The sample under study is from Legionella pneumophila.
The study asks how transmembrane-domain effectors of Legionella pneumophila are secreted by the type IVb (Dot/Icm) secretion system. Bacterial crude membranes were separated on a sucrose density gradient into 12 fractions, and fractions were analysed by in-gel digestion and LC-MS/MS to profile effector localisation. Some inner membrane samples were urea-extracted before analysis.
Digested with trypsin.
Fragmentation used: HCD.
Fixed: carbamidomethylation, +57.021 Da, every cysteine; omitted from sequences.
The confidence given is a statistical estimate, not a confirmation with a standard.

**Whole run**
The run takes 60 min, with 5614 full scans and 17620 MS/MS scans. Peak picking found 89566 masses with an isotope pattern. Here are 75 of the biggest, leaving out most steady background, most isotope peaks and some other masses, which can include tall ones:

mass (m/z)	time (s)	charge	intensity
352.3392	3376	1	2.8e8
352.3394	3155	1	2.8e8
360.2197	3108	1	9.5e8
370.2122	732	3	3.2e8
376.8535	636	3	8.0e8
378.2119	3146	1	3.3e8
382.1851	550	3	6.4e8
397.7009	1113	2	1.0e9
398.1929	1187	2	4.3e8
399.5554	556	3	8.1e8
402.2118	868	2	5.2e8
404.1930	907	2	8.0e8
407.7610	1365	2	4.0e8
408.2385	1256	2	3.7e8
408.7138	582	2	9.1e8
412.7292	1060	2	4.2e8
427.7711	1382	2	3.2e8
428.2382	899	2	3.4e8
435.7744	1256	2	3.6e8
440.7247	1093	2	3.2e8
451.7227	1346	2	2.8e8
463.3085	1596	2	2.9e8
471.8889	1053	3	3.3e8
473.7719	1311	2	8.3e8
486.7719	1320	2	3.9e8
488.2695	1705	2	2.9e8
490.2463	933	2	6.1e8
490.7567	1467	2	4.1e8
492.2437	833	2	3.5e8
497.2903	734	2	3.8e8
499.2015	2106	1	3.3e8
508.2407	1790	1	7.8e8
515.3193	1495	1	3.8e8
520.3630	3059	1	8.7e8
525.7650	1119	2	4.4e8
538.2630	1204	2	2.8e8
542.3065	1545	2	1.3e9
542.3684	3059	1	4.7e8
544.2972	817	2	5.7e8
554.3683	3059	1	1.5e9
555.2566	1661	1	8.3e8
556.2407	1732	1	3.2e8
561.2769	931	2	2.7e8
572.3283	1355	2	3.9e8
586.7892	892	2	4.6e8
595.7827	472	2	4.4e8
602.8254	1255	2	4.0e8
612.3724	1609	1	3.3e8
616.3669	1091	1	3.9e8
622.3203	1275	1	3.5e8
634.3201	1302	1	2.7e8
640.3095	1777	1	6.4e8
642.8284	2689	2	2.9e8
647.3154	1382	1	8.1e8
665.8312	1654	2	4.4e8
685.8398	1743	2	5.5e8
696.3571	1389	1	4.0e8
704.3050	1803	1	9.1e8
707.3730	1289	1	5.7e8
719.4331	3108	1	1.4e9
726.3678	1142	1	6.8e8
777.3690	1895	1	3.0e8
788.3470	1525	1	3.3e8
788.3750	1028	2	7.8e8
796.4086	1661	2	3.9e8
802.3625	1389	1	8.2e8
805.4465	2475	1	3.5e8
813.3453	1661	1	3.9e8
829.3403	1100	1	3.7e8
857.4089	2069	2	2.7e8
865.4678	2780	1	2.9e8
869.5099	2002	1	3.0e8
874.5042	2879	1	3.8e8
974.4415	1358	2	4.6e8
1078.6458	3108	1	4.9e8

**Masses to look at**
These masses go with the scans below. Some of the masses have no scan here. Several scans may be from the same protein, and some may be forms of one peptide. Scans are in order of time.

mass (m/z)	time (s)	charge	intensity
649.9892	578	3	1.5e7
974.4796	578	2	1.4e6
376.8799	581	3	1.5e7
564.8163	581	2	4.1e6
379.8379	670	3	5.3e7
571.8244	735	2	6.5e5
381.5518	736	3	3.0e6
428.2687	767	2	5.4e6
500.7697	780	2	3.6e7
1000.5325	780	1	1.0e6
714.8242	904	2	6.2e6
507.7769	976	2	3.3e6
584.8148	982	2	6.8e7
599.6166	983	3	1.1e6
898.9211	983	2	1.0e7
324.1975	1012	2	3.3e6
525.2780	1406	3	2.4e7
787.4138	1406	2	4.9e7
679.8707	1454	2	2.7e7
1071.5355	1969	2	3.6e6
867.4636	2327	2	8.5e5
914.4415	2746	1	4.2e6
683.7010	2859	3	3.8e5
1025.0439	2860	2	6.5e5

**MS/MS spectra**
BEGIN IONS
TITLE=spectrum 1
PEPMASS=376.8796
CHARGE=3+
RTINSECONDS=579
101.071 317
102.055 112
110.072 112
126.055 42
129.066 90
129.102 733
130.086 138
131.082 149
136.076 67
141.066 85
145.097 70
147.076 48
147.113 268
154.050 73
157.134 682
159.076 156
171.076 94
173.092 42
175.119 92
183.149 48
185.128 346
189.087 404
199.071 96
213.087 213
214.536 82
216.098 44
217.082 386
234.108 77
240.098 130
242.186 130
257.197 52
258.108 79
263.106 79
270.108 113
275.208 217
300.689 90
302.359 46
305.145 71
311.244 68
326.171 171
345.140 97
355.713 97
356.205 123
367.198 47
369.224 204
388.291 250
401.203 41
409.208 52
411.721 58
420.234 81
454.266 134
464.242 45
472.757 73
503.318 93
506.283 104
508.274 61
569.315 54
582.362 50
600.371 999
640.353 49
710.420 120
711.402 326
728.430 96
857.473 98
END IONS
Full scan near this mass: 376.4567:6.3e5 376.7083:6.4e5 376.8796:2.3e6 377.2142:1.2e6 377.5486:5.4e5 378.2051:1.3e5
Top hit: LASEQPDIKK, probability 99%
Protein: SPOR domain-containing protein (JBJ86_05245, A0AAN5PEV8)
Ion assignments: 101.071 [imm(Q)], 102.055 [imm(E)], 129.102 [y1-H2O], 130.086 [y1-NH3], 131.082 [int AS-CO], 141.066 [int AS-H2O], 147.113 [y1], 157.134 [a2], 159.076 [int AS], 185.128 [b2], 189.087 [int SE-CO], 199.071 [int SE-H2O], 213.087 [int PD], 217.082 [int SE], 240.098 [int EQ-H2O], 242.186 [int IK], 257.197 [y2-H2O], 258.108 [int EQ], 275.208 [y2], 300.689 [y5 2+], 326.171 [int PDI], 345.140 [int SEQ], 355.713 [y6-H2O 2+], 356.205 [y6-NH3 2+], 388.291 [y3], 401.203 [b4], 420.234 [y7-H2O 2+], 454.266 [int PDIK], 464.242 [y8-NH3 2+], 472.757 [y8 2+], 503.318 [y4], 508.274 [y9 2+], 582.362 [y5-H2O], 600.371 [y5], 710.420 [y6-H2O], 711.402 [y6-NH3], 728.430 [y6], 857.473 [y7]

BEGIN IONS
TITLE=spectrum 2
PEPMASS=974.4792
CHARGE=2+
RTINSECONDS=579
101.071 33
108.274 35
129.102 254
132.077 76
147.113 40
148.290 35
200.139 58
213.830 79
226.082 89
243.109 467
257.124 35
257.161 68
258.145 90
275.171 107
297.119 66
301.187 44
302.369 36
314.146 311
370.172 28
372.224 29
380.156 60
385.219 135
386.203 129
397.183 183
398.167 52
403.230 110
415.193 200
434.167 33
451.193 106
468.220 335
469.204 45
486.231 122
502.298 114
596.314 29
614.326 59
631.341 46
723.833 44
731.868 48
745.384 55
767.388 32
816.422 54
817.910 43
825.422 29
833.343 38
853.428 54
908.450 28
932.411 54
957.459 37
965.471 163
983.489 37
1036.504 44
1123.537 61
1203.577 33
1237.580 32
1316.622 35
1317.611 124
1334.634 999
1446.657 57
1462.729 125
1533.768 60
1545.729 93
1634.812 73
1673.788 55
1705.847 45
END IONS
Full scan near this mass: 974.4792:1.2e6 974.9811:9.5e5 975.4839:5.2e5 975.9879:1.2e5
Top hit: NQATAKPNSAGYNEVQQK, probability 99%
Protein: IcmX (IcmY) (icmX, Q5ZS30)
Ion assignments: 101.071 [imm(Q)], 129.102 [y1-H2O], 147.113 [y1], 200.139 [int AK], 226.082 [b2-NH3], 243.109 [b2], 257.124 [int QQ], 257.161 [y2-H2O], 258.145 [y2-NH3], 275.171 [y2], 297.119 [b3-NH3], 301.187 [int TAK], 314.146 [b3], 370.172 [int PNSA], 372.224 [int ATAK], 385.219 [y3-H2O], 386.203 [y3-NH3], 397.183 [b4-H2O], 398.167 [b4-NH3], 403.230 [y3], 415.193 [b4], 468.220 [b5-H2O], 469.204 [b5-NH3], 486.231 [b5], 502.298 [y4], 596.314 [b6-H2O], 614.326 [b6], 631.341 [y5], 723.833 [b14 2+], 731.868 [y13 2+], 745.384 [y6], 767.388 [y14 2+], 817.910 [y15 2+], 825.422 [b8], 853.428 [y16 2+], 908.450 [y7], 965.471 [y8], 983.489 [b10], 1036.504 [y9], 1123.537 [y10], 1203.577 [b12], 1237.580 [y11], 1316.622 [y12-H2O], 1317.611 [b13], 1334.634 [y12], 1446.657 [b14], 1462.729 [y13], 1533.768 [y14], 1545.729 [b15], 1634.812 [y15], 1673.788 [b16], 1705.847 [y16]

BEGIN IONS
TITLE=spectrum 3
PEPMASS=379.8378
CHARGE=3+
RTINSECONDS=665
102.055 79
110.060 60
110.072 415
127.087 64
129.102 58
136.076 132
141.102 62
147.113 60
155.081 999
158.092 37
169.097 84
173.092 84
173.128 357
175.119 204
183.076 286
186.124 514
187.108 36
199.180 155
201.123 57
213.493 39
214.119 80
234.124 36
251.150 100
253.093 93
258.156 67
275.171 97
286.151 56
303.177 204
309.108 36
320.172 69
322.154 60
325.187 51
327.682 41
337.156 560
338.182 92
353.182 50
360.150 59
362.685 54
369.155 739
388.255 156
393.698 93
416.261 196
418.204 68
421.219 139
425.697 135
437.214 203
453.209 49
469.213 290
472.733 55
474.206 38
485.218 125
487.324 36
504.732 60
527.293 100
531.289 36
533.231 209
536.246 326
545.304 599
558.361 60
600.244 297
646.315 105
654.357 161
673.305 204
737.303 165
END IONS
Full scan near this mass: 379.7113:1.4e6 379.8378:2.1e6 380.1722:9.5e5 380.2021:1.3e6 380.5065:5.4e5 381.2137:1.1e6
Top hit: no confident match

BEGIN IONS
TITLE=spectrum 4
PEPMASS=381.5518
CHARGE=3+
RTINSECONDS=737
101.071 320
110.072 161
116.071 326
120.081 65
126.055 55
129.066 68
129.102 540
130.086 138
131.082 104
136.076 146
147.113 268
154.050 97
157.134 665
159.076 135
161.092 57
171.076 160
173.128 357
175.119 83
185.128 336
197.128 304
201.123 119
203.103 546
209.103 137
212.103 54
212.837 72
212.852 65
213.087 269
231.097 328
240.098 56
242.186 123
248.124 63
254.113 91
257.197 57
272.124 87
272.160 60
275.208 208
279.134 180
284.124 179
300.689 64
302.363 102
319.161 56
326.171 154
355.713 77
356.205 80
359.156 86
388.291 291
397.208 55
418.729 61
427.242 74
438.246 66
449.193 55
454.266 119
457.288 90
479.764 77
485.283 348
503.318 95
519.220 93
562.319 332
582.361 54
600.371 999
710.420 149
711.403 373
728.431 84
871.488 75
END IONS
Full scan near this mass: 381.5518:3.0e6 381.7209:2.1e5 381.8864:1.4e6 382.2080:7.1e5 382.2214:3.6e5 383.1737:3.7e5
Against scan 1, the neutral mass is about 14.02 Da heavier. Recurring here: that scan's b2, y1, y2, y3, y4, y5, y5 2+ and y6. Shifted by that mass, divided by the ion's charge: scan 1's y7 to 871.488, y8 2+ to 479.764.
Top hit: LASE(+14.02)QPDIKK, probability 90%
Protein: SPOR domain-containing protein (JBJ86_05245, A0AAN5PEV8)
Ion assignments: 101.071 [imm(Q)], 129.102 [y1-H2O], 130.086 [y1-NH3], 147.113 [y1], 157.134 [a2], 185.128 [b2], 257.197 [y2-H2O], 272.160 [b3], 275.208 [y2], 300.689 [y5 2+], 326.171 [int PDI], 355.713 [y6-H2O 2+], 356.205 [y6-NH3 2+], 359.156 [int SE(+14.02)Q], 388.291 [y3], 397.208 [b4-H2O], 427.242 [y7-H2O 2+], 454.266 [int PDIK], 479.764 [y8 2+], 503.318 [y4], 582.361 [y5-H2O], 600.371 [y5], 710.420 [y6-H2O], 711.403 [y6-NH3], 728.431 [y6], 871.488 [y7]

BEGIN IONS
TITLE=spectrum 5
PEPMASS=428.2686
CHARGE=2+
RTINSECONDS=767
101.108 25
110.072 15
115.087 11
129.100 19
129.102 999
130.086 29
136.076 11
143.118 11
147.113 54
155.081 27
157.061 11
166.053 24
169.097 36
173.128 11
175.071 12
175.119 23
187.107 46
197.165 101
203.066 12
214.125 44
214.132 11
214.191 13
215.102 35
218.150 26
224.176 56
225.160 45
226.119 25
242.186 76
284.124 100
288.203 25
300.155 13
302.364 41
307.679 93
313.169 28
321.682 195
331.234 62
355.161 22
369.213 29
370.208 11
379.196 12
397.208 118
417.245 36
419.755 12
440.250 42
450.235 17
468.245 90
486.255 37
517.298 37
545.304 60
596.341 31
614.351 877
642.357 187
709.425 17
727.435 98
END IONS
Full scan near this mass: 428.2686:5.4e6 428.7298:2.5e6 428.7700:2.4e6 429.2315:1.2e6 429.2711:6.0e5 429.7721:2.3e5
Top hit: KLPGELAK, probability 99%
Protein: SPOR domain-containing protein (JBJ86_05245, A0AAN5PEV8)
Ion assignments: 101.108 [a1], 129.102 [y1-H2O], 130.086 [y1-NH3], 147.113 [y1], 214.191 [a2], 218.150 [y2], 224.176 [b2-H2O], 225.160 [b2-NH3], 242.186 [b2], 284.124 [int PGE], 300.155 [int GEL], 307.679 [y6 2+], 331.234 [y3], 397.208 [int LPGE], 419.755 [precursor-NH3 2+], 468.245 [int PGELA], 517.298 [y5], 596.341 [y6-H2O], 614.351 [y6], 709.425 [b7], 727.435 [y7]

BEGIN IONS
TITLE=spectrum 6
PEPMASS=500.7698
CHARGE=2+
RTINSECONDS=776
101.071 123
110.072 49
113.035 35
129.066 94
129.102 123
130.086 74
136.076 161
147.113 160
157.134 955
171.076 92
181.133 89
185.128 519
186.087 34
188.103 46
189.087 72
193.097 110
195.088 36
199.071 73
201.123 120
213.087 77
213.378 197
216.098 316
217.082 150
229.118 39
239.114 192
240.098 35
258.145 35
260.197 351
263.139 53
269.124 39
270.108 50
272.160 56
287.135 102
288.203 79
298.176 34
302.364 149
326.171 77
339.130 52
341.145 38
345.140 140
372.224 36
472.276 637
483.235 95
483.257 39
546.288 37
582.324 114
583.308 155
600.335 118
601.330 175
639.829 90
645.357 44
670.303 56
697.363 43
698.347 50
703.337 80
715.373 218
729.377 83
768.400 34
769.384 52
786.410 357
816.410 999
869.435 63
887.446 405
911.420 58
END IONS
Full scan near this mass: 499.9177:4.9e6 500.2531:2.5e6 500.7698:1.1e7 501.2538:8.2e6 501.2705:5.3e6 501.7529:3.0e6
Compared with scan 1, the neutral mass is about 128.09 Da lighter. Recurring here: scan 1's b2 and y1. Shifted by that mass: that scan's y3 to 260.197 (y2 here), y5 to 472.276 (y4 here), y6 to 600.335 (y5 here), y7 to 729.377 (y6 here).
Top hit: LASEQPDIK, probability 99%
Protein: SPOR domain-containing protein (JBJ86_05245, A0AAN5PEV8)
Ion assignments: 101.071 [imm(Q)], 129.102 [y1-H2O], 130.086 [y1-NH3], 147.113 [y1], 157.134 [a2], 185.128 [b2], 189.087 [int SE-CO], 199.071 [int SE-H2O], 201.123 [int DI-CO], 213.087 [int PD], 217.082 [int SE], 229.118 [int DI], 260.197 [y2], 272.160 [b3], 326.171 [int PDI], 341.145 [int QPD], 345.140 [int SEQ], 472.276 [y4], 582.324 [y5-H2O], 583.308 [y5-NH3], 600.335 [y5], 729.377 [y6], 816.410 [y7], 869.435 [y8-H2O], 887.446 [y8]

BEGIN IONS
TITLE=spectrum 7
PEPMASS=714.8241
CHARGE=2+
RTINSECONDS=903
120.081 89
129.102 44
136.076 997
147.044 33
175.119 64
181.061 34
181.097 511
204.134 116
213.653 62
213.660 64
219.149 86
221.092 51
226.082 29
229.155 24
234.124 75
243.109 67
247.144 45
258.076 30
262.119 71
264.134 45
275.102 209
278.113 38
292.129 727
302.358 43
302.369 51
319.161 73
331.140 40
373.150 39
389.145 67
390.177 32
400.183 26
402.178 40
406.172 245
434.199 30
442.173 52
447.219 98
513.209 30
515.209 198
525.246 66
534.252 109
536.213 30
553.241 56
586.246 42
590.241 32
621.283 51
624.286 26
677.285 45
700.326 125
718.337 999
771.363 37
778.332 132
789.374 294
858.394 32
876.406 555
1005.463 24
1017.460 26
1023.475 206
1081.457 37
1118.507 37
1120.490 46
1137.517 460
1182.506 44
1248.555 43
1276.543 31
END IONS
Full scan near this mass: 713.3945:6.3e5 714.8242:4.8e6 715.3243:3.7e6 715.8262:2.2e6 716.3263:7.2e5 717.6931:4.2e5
Top hit: YQNFSAPSSGADGK, probability 99%
Protein: IcmX (IcmY) (icmX, Q5ZS30)
Ion assignments: 120.081 [imm(F)], 129.102 [y1-H2O], 136.076 [imm(Y)], 204.134 [y2], 234.124 [int NF-CO], 243.109 [int QN], 262.119 [int NF], 264.134 [a2], 275.102 [b2-NH3], 292.129 [b2], 319.161 [y3], 389.145 [b3-NH3], 390.177 [int QNF], 400.183 [int PSSGA], 406.172 [b3], 447.219 [y5], 515.209 [int PSSGAD], 525.246 [a4], 534.252 [y6], 536.213 [b4-NH3], 553.241 [b4], 621.283 [y7], 624.286 [y13-H2O 2+], 700.326 [y8-H2O], 718.337 [y8], 771.363 [y9-H2O], 789.374 [y9], 858.394 [y10-H2O], 876.406 [y10], 1005.463 [y11-H2O], 1023.475 [y11], 1120.490 [y12-NH3], 1137.517 [y12], 1248.555 [y13-NH3]

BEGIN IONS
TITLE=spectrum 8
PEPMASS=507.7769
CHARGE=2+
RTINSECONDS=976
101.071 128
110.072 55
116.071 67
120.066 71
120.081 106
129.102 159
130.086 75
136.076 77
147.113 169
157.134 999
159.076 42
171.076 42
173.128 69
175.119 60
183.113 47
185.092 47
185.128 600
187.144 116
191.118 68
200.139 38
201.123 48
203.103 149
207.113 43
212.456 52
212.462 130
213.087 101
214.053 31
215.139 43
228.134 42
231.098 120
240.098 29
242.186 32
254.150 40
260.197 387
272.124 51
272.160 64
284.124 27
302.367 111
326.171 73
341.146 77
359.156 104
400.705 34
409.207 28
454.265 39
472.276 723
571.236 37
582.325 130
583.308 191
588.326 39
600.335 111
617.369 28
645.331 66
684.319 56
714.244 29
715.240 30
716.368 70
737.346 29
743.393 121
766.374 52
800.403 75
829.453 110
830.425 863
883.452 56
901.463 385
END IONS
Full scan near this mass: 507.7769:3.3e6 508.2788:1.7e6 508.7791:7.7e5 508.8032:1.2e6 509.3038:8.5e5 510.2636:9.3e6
Against scan 6, this peptide measures about 14.01 Da heavier. Recurring here: that scan's b2, b3, y1, y2, y4 and y5. Shifted by that mass: that scan's y6 to 743.393, y7 to 830.425, y8 to 901.463.
Top hit: LASE(+14.02)QPDIK, probability 90%
Protein: SPOR domain-containing protein (JBJ86_05245, A0AAN5PEV8)
Ion assignments: 101.071 [imm(Q)], 129.102 [y1-H2O], 130.086 [y1-NH3], 147.113 [y1], 157.134 [a2], 159.076 [int AS], 185.092 [int PD-CO], 185.128 [b2], 203.103 [int SE(+14.02)-CO], 213.087 [int PD], 231.098 [int SE(+14.02)], 242.186 [y2-H2O], 254.150 [b3-H2O], 260.197 [y2], 272.124 [int E(+14.02)Q], 272.160 [b3], 326.171 [int PDI], 341.146 [int QPD], 359.156 [int SE(+14.02)Q], 454.265 [y4-H2O], 472.276 [y4], 582.325 [y5-H2O], 583.308 [y5-NH3], 600.335 [y5], 737.346 [b7-H2O], 743.393 [y6], 830.425 [y7], 883.452 [y8-H2O], 901.463 [y8]

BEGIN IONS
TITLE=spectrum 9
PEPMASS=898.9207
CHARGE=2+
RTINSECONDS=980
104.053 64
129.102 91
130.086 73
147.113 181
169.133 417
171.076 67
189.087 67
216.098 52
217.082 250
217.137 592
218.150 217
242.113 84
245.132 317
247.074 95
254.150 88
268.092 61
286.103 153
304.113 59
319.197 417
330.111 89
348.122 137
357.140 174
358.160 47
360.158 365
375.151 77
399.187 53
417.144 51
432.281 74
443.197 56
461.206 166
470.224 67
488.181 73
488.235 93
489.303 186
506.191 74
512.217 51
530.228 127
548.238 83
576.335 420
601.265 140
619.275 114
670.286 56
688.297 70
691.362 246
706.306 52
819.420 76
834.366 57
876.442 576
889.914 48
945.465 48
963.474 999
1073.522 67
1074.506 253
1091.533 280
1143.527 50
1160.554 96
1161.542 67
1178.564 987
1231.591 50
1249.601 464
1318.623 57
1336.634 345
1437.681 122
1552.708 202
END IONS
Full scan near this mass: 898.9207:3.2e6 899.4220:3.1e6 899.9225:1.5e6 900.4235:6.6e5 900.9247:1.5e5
Top hit: LMDTSASQSGQDSGLTAK, probability 99%
Protein: IcmX (IcmY) (icmX, Q5ZS30)
Ion assignments: 104.053 [imm(M)], 129.102 [y1-H2O], 130.086 [y1-NH3], 147.113 [y1], 171.076 [int TS-H2O], 189.087 [int TS], 216.098 [int SQ], 217.082 [int DT], 217.137 [a2], 218.150 [y2], 245.132 [b2], 247.074 [int MD], 286.103 [int DTS-H2O], 304.113 [int DTS], 319.197 [y3], 330.111 [int MDT-H2O], 348.122 [int MDT], 360.158 [b3], 375.151 [int DTSA], 432.281 [y4], 443.197 [b4-H2O], 461.206 [b4], 489.303 [y5], 530.228 [b5-H2O], 548.238 [b5], 576.335 [y6], 601.265 [b6-H2O], 619.275 [b6], 688.297 [b7-H2O], 691.362 [y7], 706.306 [b7], 819.420 [y8], 834.366 [b8], 876.442 [y9], 889.914 [precursor-H2O 2+], 945.465 [y10-H2O], 963.474 [y10], 1073.522 [y11-H2O], 1074.506 [y11-NH3], 1091.533 [y11], 1160.554 [y12-H2O], 1161.542 [y12-NH3], 1178.564 [y12], 1231.591 [y13-H2O], 1249.601 [y13], 1318.623 [y14-H2O], 1336.634 [y14], 1437.681 [y15], 1552.708 [y16]

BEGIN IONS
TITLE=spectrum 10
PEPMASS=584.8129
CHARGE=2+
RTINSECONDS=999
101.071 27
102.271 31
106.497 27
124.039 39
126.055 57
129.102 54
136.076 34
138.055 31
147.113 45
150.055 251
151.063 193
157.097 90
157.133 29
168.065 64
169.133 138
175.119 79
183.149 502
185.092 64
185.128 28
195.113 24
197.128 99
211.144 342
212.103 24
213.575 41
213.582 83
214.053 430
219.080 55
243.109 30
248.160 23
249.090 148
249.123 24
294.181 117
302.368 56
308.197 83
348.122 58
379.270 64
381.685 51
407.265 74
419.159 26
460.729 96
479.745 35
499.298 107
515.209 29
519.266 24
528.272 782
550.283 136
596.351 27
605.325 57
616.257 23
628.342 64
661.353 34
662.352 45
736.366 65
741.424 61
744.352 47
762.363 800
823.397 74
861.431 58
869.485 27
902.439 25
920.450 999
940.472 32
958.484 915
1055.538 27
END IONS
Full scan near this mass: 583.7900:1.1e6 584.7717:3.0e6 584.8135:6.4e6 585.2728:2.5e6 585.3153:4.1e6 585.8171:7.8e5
Top hit: LPPVPDSSQTK, probability 99%
Protein: SPOR domain-containing protein (JBJ86_05245, A0AAN5PEV8)
Ion assignments: 101.071 [imm(Q)], 129.102 [y1-H2O], 147.113 [y1], 169.133 [int PV-CO], 183.149 [a2], 195.113 [int PP], 197.128 [int PV], 211.144 [b2], 248.160 [y2], 294.181 [int PPV], 308.197 [b3], 379.270 [a4], 381.685 [y7 2+], 407.265 [b4], 479.745 [y9 2+], 515.209 [int PDSSQ], 519.266 [y10-H2O 2+], 528.272 [y10 2+], 550.283 [y5], 616.257 [int PDSSQT], 744.352 [y7-H2O], 762.363 [y7], 861.431 [y8], 940.472 [y9-H2O], 958.484 [y9], 1055.538 [y10]

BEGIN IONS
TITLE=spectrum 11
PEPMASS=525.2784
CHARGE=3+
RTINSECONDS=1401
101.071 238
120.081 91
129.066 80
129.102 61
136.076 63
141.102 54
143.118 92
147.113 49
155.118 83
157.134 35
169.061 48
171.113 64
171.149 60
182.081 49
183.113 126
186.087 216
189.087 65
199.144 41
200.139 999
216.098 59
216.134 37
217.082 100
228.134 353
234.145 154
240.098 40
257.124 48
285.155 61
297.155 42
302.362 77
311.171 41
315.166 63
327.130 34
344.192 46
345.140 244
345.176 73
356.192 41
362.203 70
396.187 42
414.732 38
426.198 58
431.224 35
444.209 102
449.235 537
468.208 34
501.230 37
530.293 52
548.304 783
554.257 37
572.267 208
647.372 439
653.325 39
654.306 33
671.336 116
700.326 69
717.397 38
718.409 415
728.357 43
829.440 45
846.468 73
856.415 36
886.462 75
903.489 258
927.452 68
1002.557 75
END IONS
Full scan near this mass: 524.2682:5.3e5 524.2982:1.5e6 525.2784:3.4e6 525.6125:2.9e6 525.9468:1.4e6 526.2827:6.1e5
Top hit: NISEQVGQAVVSQSK, probability 99%
Protein: SPOR domain-containing protein (JBJ86_05245, A0AAN5PEV8)
Ion assignments: 101.071 [imm(Q)], 129.102 [y1-H2O], 143.118 [int AV-CO], 147.113 [y1], 171.113 [int AV], 171.149 [int VV-CO], 186.087 [int GQ], 189.087 [int SE-CO], 199.144 [int VV], 200.139 [a2], 216.098 [int SQ], 216.134 [y2-H2O], 217.082 [int SE], 228.134 [b2], 234.145 [y2], 257.124 [int GQA], 285.155 [int QVG], 297.155 [b3-H2O], 315.166 [b3], 327.130 [int SEQ-H2O], 344.192 [y3-H2O], 345.140 [int SEQ], 345.176 [y3-NH3], 356.192 [int VGQA], 362.203 [y3], 414.732 [y8-H2O 2+], 426.198 [b4-H2O], 431.224 [y4-H2O], 444.209 [b4], 449.235 [y4], 530.293 [y5-H2O], 548.304 [y5], 554.257 [b5-H2O], 572.267 [b5], 647.372 [y6], 653.325 [b6-H2O], 654.306 [b6-NH3], 671.336 [b6], 718.409 [y7], 728.357 [b7], 829.440 [y8-NH3], 846.468 [y8], 856.415 [b8], 886.462 [y9-NH3], 903.489 [y9], 927.452 [b9], 1002.557 [y10]

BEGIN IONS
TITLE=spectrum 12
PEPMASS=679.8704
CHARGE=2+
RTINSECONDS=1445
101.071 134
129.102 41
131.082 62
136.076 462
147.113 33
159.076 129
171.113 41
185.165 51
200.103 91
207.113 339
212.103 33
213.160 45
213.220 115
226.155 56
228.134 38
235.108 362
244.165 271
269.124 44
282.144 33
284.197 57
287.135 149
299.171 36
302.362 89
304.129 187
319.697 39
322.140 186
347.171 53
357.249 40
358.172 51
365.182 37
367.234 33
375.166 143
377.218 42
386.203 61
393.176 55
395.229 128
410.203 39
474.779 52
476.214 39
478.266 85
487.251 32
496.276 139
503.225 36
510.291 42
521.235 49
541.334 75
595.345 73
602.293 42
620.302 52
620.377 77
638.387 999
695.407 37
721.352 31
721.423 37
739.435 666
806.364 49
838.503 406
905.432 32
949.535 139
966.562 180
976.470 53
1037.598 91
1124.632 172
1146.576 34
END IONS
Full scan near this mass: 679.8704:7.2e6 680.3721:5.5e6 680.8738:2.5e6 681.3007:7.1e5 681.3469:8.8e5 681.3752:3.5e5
Top hit: YASAQVTPPSLPK, probability 99%
Protein: IcmX (IcmY) (icmX, Q5ZS30)
Ion assignments: 101.071 [imm(Q)], 129.102 [y1-H2O], 131.082 [int AS-CO], 136.076 [imm(Y)], 147.113 [y1], 159.076 [int AS], 200.103 [int AQ], 207.113 [a2], 226.155 [y2-H2O], 228.134 [int QV], 235.108 [b2], 244.165 [y2], 269.124 [int SAQ-H2O], 282.144 [int PPS], 287.135 [int SAQ], 299.171 [int AQV], 304.129 [b3-H2O], 319.697 [y6 2+], 322.140 [b3], 357.249 [y3], 358.172 [int ASAQ], 365.182 [a4], 375.166 [b4-H2O], 386.203 [int SAQV], 393.176 [b4], 395.229 [int VTPP], 474.779 [y9-H2O 2+], 503.225 [b5-H2O], 521.235 [b5], 541.334 [y5], 602.293 [b6-H2O], 620.302 [b6], 620.377 [y6-H2O], 638.387 [y6], 721.352 [b7], 721.423 [y7-H2O], 739.435 [y7], 838.503 [y8], 949.535 [y9-NH3], 966.562 [y9], 1037.598 [y10], 1124.632 [y11]

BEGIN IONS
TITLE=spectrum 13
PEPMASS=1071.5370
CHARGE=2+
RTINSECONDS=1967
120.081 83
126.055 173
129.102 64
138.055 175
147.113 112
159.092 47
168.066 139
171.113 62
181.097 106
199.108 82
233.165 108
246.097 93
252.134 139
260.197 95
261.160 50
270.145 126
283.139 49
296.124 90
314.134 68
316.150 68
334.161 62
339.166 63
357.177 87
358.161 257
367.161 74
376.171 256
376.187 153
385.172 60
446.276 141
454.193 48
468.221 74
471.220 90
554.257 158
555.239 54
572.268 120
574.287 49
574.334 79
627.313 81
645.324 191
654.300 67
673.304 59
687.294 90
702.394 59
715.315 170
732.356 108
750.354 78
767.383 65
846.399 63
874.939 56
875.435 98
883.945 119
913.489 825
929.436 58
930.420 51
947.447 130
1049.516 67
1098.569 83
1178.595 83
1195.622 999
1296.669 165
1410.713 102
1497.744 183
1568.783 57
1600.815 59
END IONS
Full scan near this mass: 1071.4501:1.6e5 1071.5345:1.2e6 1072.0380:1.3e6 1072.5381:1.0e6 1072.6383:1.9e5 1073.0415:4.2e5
Top hit: LFDPTASNTPGQPNQQWIK, probability 99%
Protein: IcmX (IcmY) (icmX, Q5ZS30)
Ion assignments: 120.081 [imm(F)], 129.102 [y1-H2O], 147.113 [y1], 159.092 [imm(W)], 171.113 [int PT-CO], 181.097 [int PT-H2O], 199.108 [int PT], 233.165 [a2], 252.134 [int PTA-H2O], 260.197 [y2], 261.160 [b2], 270.145 [int PTA], 283.139 [int PGQ], 296.124 [int DPT-H2O], 314.134 [int DPT], 357.177 [int PTAS], 376.187 [b3], 385.172 [int DPTA], 446.276 [y3], 468.221 [int QPNQ], 471.220 [int PTASN], 572.268 [int PTASNT], 574.287 [b5], 574.334 [y4], 627.313 [b6-H2O], 645.324 [b6], 654.300 [int PNQQW], 702.394 [y5], 732.356 [b7], 767.383 [int PNQQWI], 846.399 [b8], 874.939 [y16-H2O 2+], 875.435 [y16-NH3 2+], 883.945 [y16 2+], 913.489 [y7], 929.436 [b9-H2O], 930.420 [b9-NH3], 947.447 [b9], 1098.569 [y9], 1178.595 [y10-NH3], 1195.622 [y10], 1296.669 [y11], 1410.713 [y12], 1497.744 [y13], 1568.783 [y14]

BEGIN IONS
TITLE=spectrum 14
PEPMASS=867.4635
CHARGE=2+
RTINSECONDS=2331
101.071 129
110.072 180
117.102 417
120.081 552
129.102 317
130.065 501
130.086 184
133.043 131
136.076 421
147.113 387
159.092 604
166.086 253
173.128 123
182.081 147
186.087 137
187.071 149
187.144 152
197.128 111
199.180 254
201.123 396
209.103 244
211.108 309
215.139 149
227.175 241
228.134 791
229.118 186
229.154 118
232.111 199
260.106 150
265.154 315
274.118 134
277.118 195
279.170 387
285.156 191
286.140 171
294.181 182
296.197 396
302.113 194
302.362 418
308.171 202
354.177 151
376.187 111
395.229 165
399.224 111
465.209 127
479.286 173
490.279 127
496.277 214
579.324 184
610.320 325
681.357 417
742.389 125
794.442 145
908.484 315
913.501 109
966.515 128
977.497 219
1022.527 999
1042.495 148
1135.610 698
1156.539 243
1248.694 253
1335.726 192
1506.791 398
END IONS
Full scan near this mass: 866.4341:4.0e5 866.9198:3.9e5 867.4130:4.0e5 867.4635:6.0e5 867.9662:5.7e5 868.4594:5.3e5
Top hit: VQGNSLINNLANTTFK, probability 99%
Protein: IcmX (IcmY) (icmX, Q5ZS30)
Ion assignments: 101.071 [imm(Q)], 120.081 [imm(F)], 129.102 [y1-H2O], 130.086 [y1-NH3], 147.113 [y1], 211.108 [b2-NH3], 228.134 [b2], 285.156 [b3], 294.181 [y2], 395.229 [y3], 496.277 [y4], 610.320 [y5], 681.357 [y6], 794.442 [y7], 908.484 [y8], 1022.527 [y9], 1135.610 [y10], 1248.694 [y11], 1335.726 [y12], 1506.791 [y14]

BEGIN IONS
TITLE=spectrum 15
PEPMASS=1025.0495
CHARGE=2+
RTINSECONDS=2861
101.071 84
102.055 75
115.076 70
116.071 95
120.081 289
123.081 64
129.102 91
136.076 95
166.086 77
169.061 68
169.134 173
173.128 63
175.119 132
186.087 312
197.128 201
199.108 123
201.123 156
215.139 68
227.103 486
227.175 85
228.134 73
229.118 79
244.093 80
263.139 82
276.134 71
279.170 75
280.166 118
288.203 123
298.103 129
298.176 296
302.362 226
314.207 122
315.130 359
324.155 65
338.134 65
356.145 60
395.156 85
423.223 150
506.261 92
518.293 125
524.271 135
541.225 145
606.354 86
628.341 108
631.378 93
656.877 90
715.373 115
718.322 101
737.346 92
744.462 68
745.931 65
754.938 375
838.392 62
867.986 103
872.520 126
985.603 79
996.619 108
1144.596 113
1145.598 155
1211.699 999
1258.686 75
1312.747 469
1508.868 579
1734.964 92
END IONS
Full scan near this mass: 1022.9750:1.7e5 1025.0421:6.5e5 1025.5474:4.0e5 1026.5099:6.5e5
Top hit: ANEPEPVTPEIQLLTEIR, probability 99%
Protein: Large-conductance mechanosensitive channel (mscL, Q5ZSH7)
Ion assignments: 101.071 [imm(Q)], 102.055 [imm(E)], 169.061 [b2-NH3], 169.134 [int PV-CO], 173.128 [int VT-CO], 175.119 [y1], 186.087 [b2], 197.128 [int PV], 199.108 [int TP], 201.123 [int VT], 215.139 [int LT], 227.103 [int EP], 227.175 [int LL], 244.093 [int NE], 280.166 [int PVT-H2O], 288.203 [y2], 298.103 [b3-NH3], 298.176 [int PVT], 315.130 [b3], 324.155 [int PEP], 338.134 [int EPE-H2O], 356.145 [int EPE], 395.156 [b4-NH3], 423.223 [int PEPV], 518.293 [y4], 524.271 [int PEPVT], 541.225 [b5], 606.354 [y10 2+], 631.378 [y5], 656.877 [y11 2+], 737.346 [b7], 744.462 [y6], 745.931 [y13-H2O 2+], 754.938 [y13 2+], 838.392 [b8], 867.986 [y15 2+], 872.520 [y7], 985.603 [y8], 1211.699 [y10], 1312.747 [y11], 1508.868 [y13], 1734.964 [y15]

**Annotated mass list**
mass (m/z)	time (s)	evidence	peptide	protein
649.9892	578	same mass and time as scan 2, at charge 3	NQATAKPNSAGYNEVQQK	icmX
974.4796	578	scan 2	NQATAKPNSAGYNEVQQK	icmX
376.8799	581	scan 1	LASEQPDIKK	SPOR domain-containing protein (A0AAN5PEV8)
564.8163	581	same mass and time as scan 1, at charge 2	LASEQPDIKK	SPOR domain-containing protein (A0AAN5PEV8)
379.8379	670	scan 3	unassigned	-
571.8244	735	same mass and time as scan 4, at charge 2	LASE(+14.02)QPDIKK	SPOR domain-containing protein (A0AAN5PEV8)
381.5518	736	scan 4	LASE(+14.02)QPDIKK	SPOR domain-containing protein (A0AAN5PEV8)
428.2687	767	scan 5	KLPGELAK	SPOR domain-containing protein (A0AAN5PEV8)
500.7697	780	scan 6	LASEQPDIK	SPOR domain-containing protein (A0AAN5PEV8)
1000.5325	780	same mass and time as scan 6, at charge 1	LASEQPDIK	SPOR domain-containing protein (A0AAN5PEV8)
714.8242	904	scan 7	YQNFSAPSSGADGK	icmX
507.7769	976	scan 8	LASE(+14.02)QPDIK	SPOR domain-containing protein (A0AAN5PEV8)
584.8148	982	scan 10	LPPVPDSSQTK	SPOR domain-containing protein (A0AAN5PEV8)
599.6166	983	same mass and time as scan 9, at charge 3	LMDTSASQSGQDSGLTAK	icmX
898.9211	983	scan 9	LMDTSASQSGQDSGLTAK	icmX
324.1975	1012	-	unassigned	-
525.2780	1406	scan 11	NISEQVGQAVVSQSK	SPOR domain-containing protein (A0AAN5PEV8)
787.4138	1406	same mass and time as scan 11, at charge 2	NISEQVGQAVVSQSK	SPOR domain-containing protein (A0AAN5PEV8)
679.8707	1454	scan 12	YASAQVTPPSLPK	icmX
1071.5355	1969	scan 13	LFDPTASNTPGQPNQQWIK	icmX
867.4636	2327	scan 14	VQGNSLINNLANTTFK	icmX
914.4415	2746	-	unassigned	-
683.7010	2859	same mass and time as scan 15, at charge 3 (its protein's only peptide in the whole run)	ANEPEPVTPEIQLLTEIR	mscL (rests on one peptide)
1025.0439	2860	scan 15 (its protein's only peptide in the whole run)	ANEPEPVTPEIQLLTEIR	mscL (rests on one peptide)

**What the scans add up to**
- Scans 1, 4, 5, 6, 8, 10 and 11: 5 peptides of SPOR domain-containing protein (JBJ86_05245, A0AAN5PEV8). These scans cover residues 362-397 and 461-468 of its 483 residues.
- Scans 2, 7, 9, 12, 13 and 14: 6 peptides of IcmX (IcmY) (icmX, Q5ZS30). These scans cover residues 106-135, 253-270, 282-294, 303-320 and 383-401 of its 466 residues.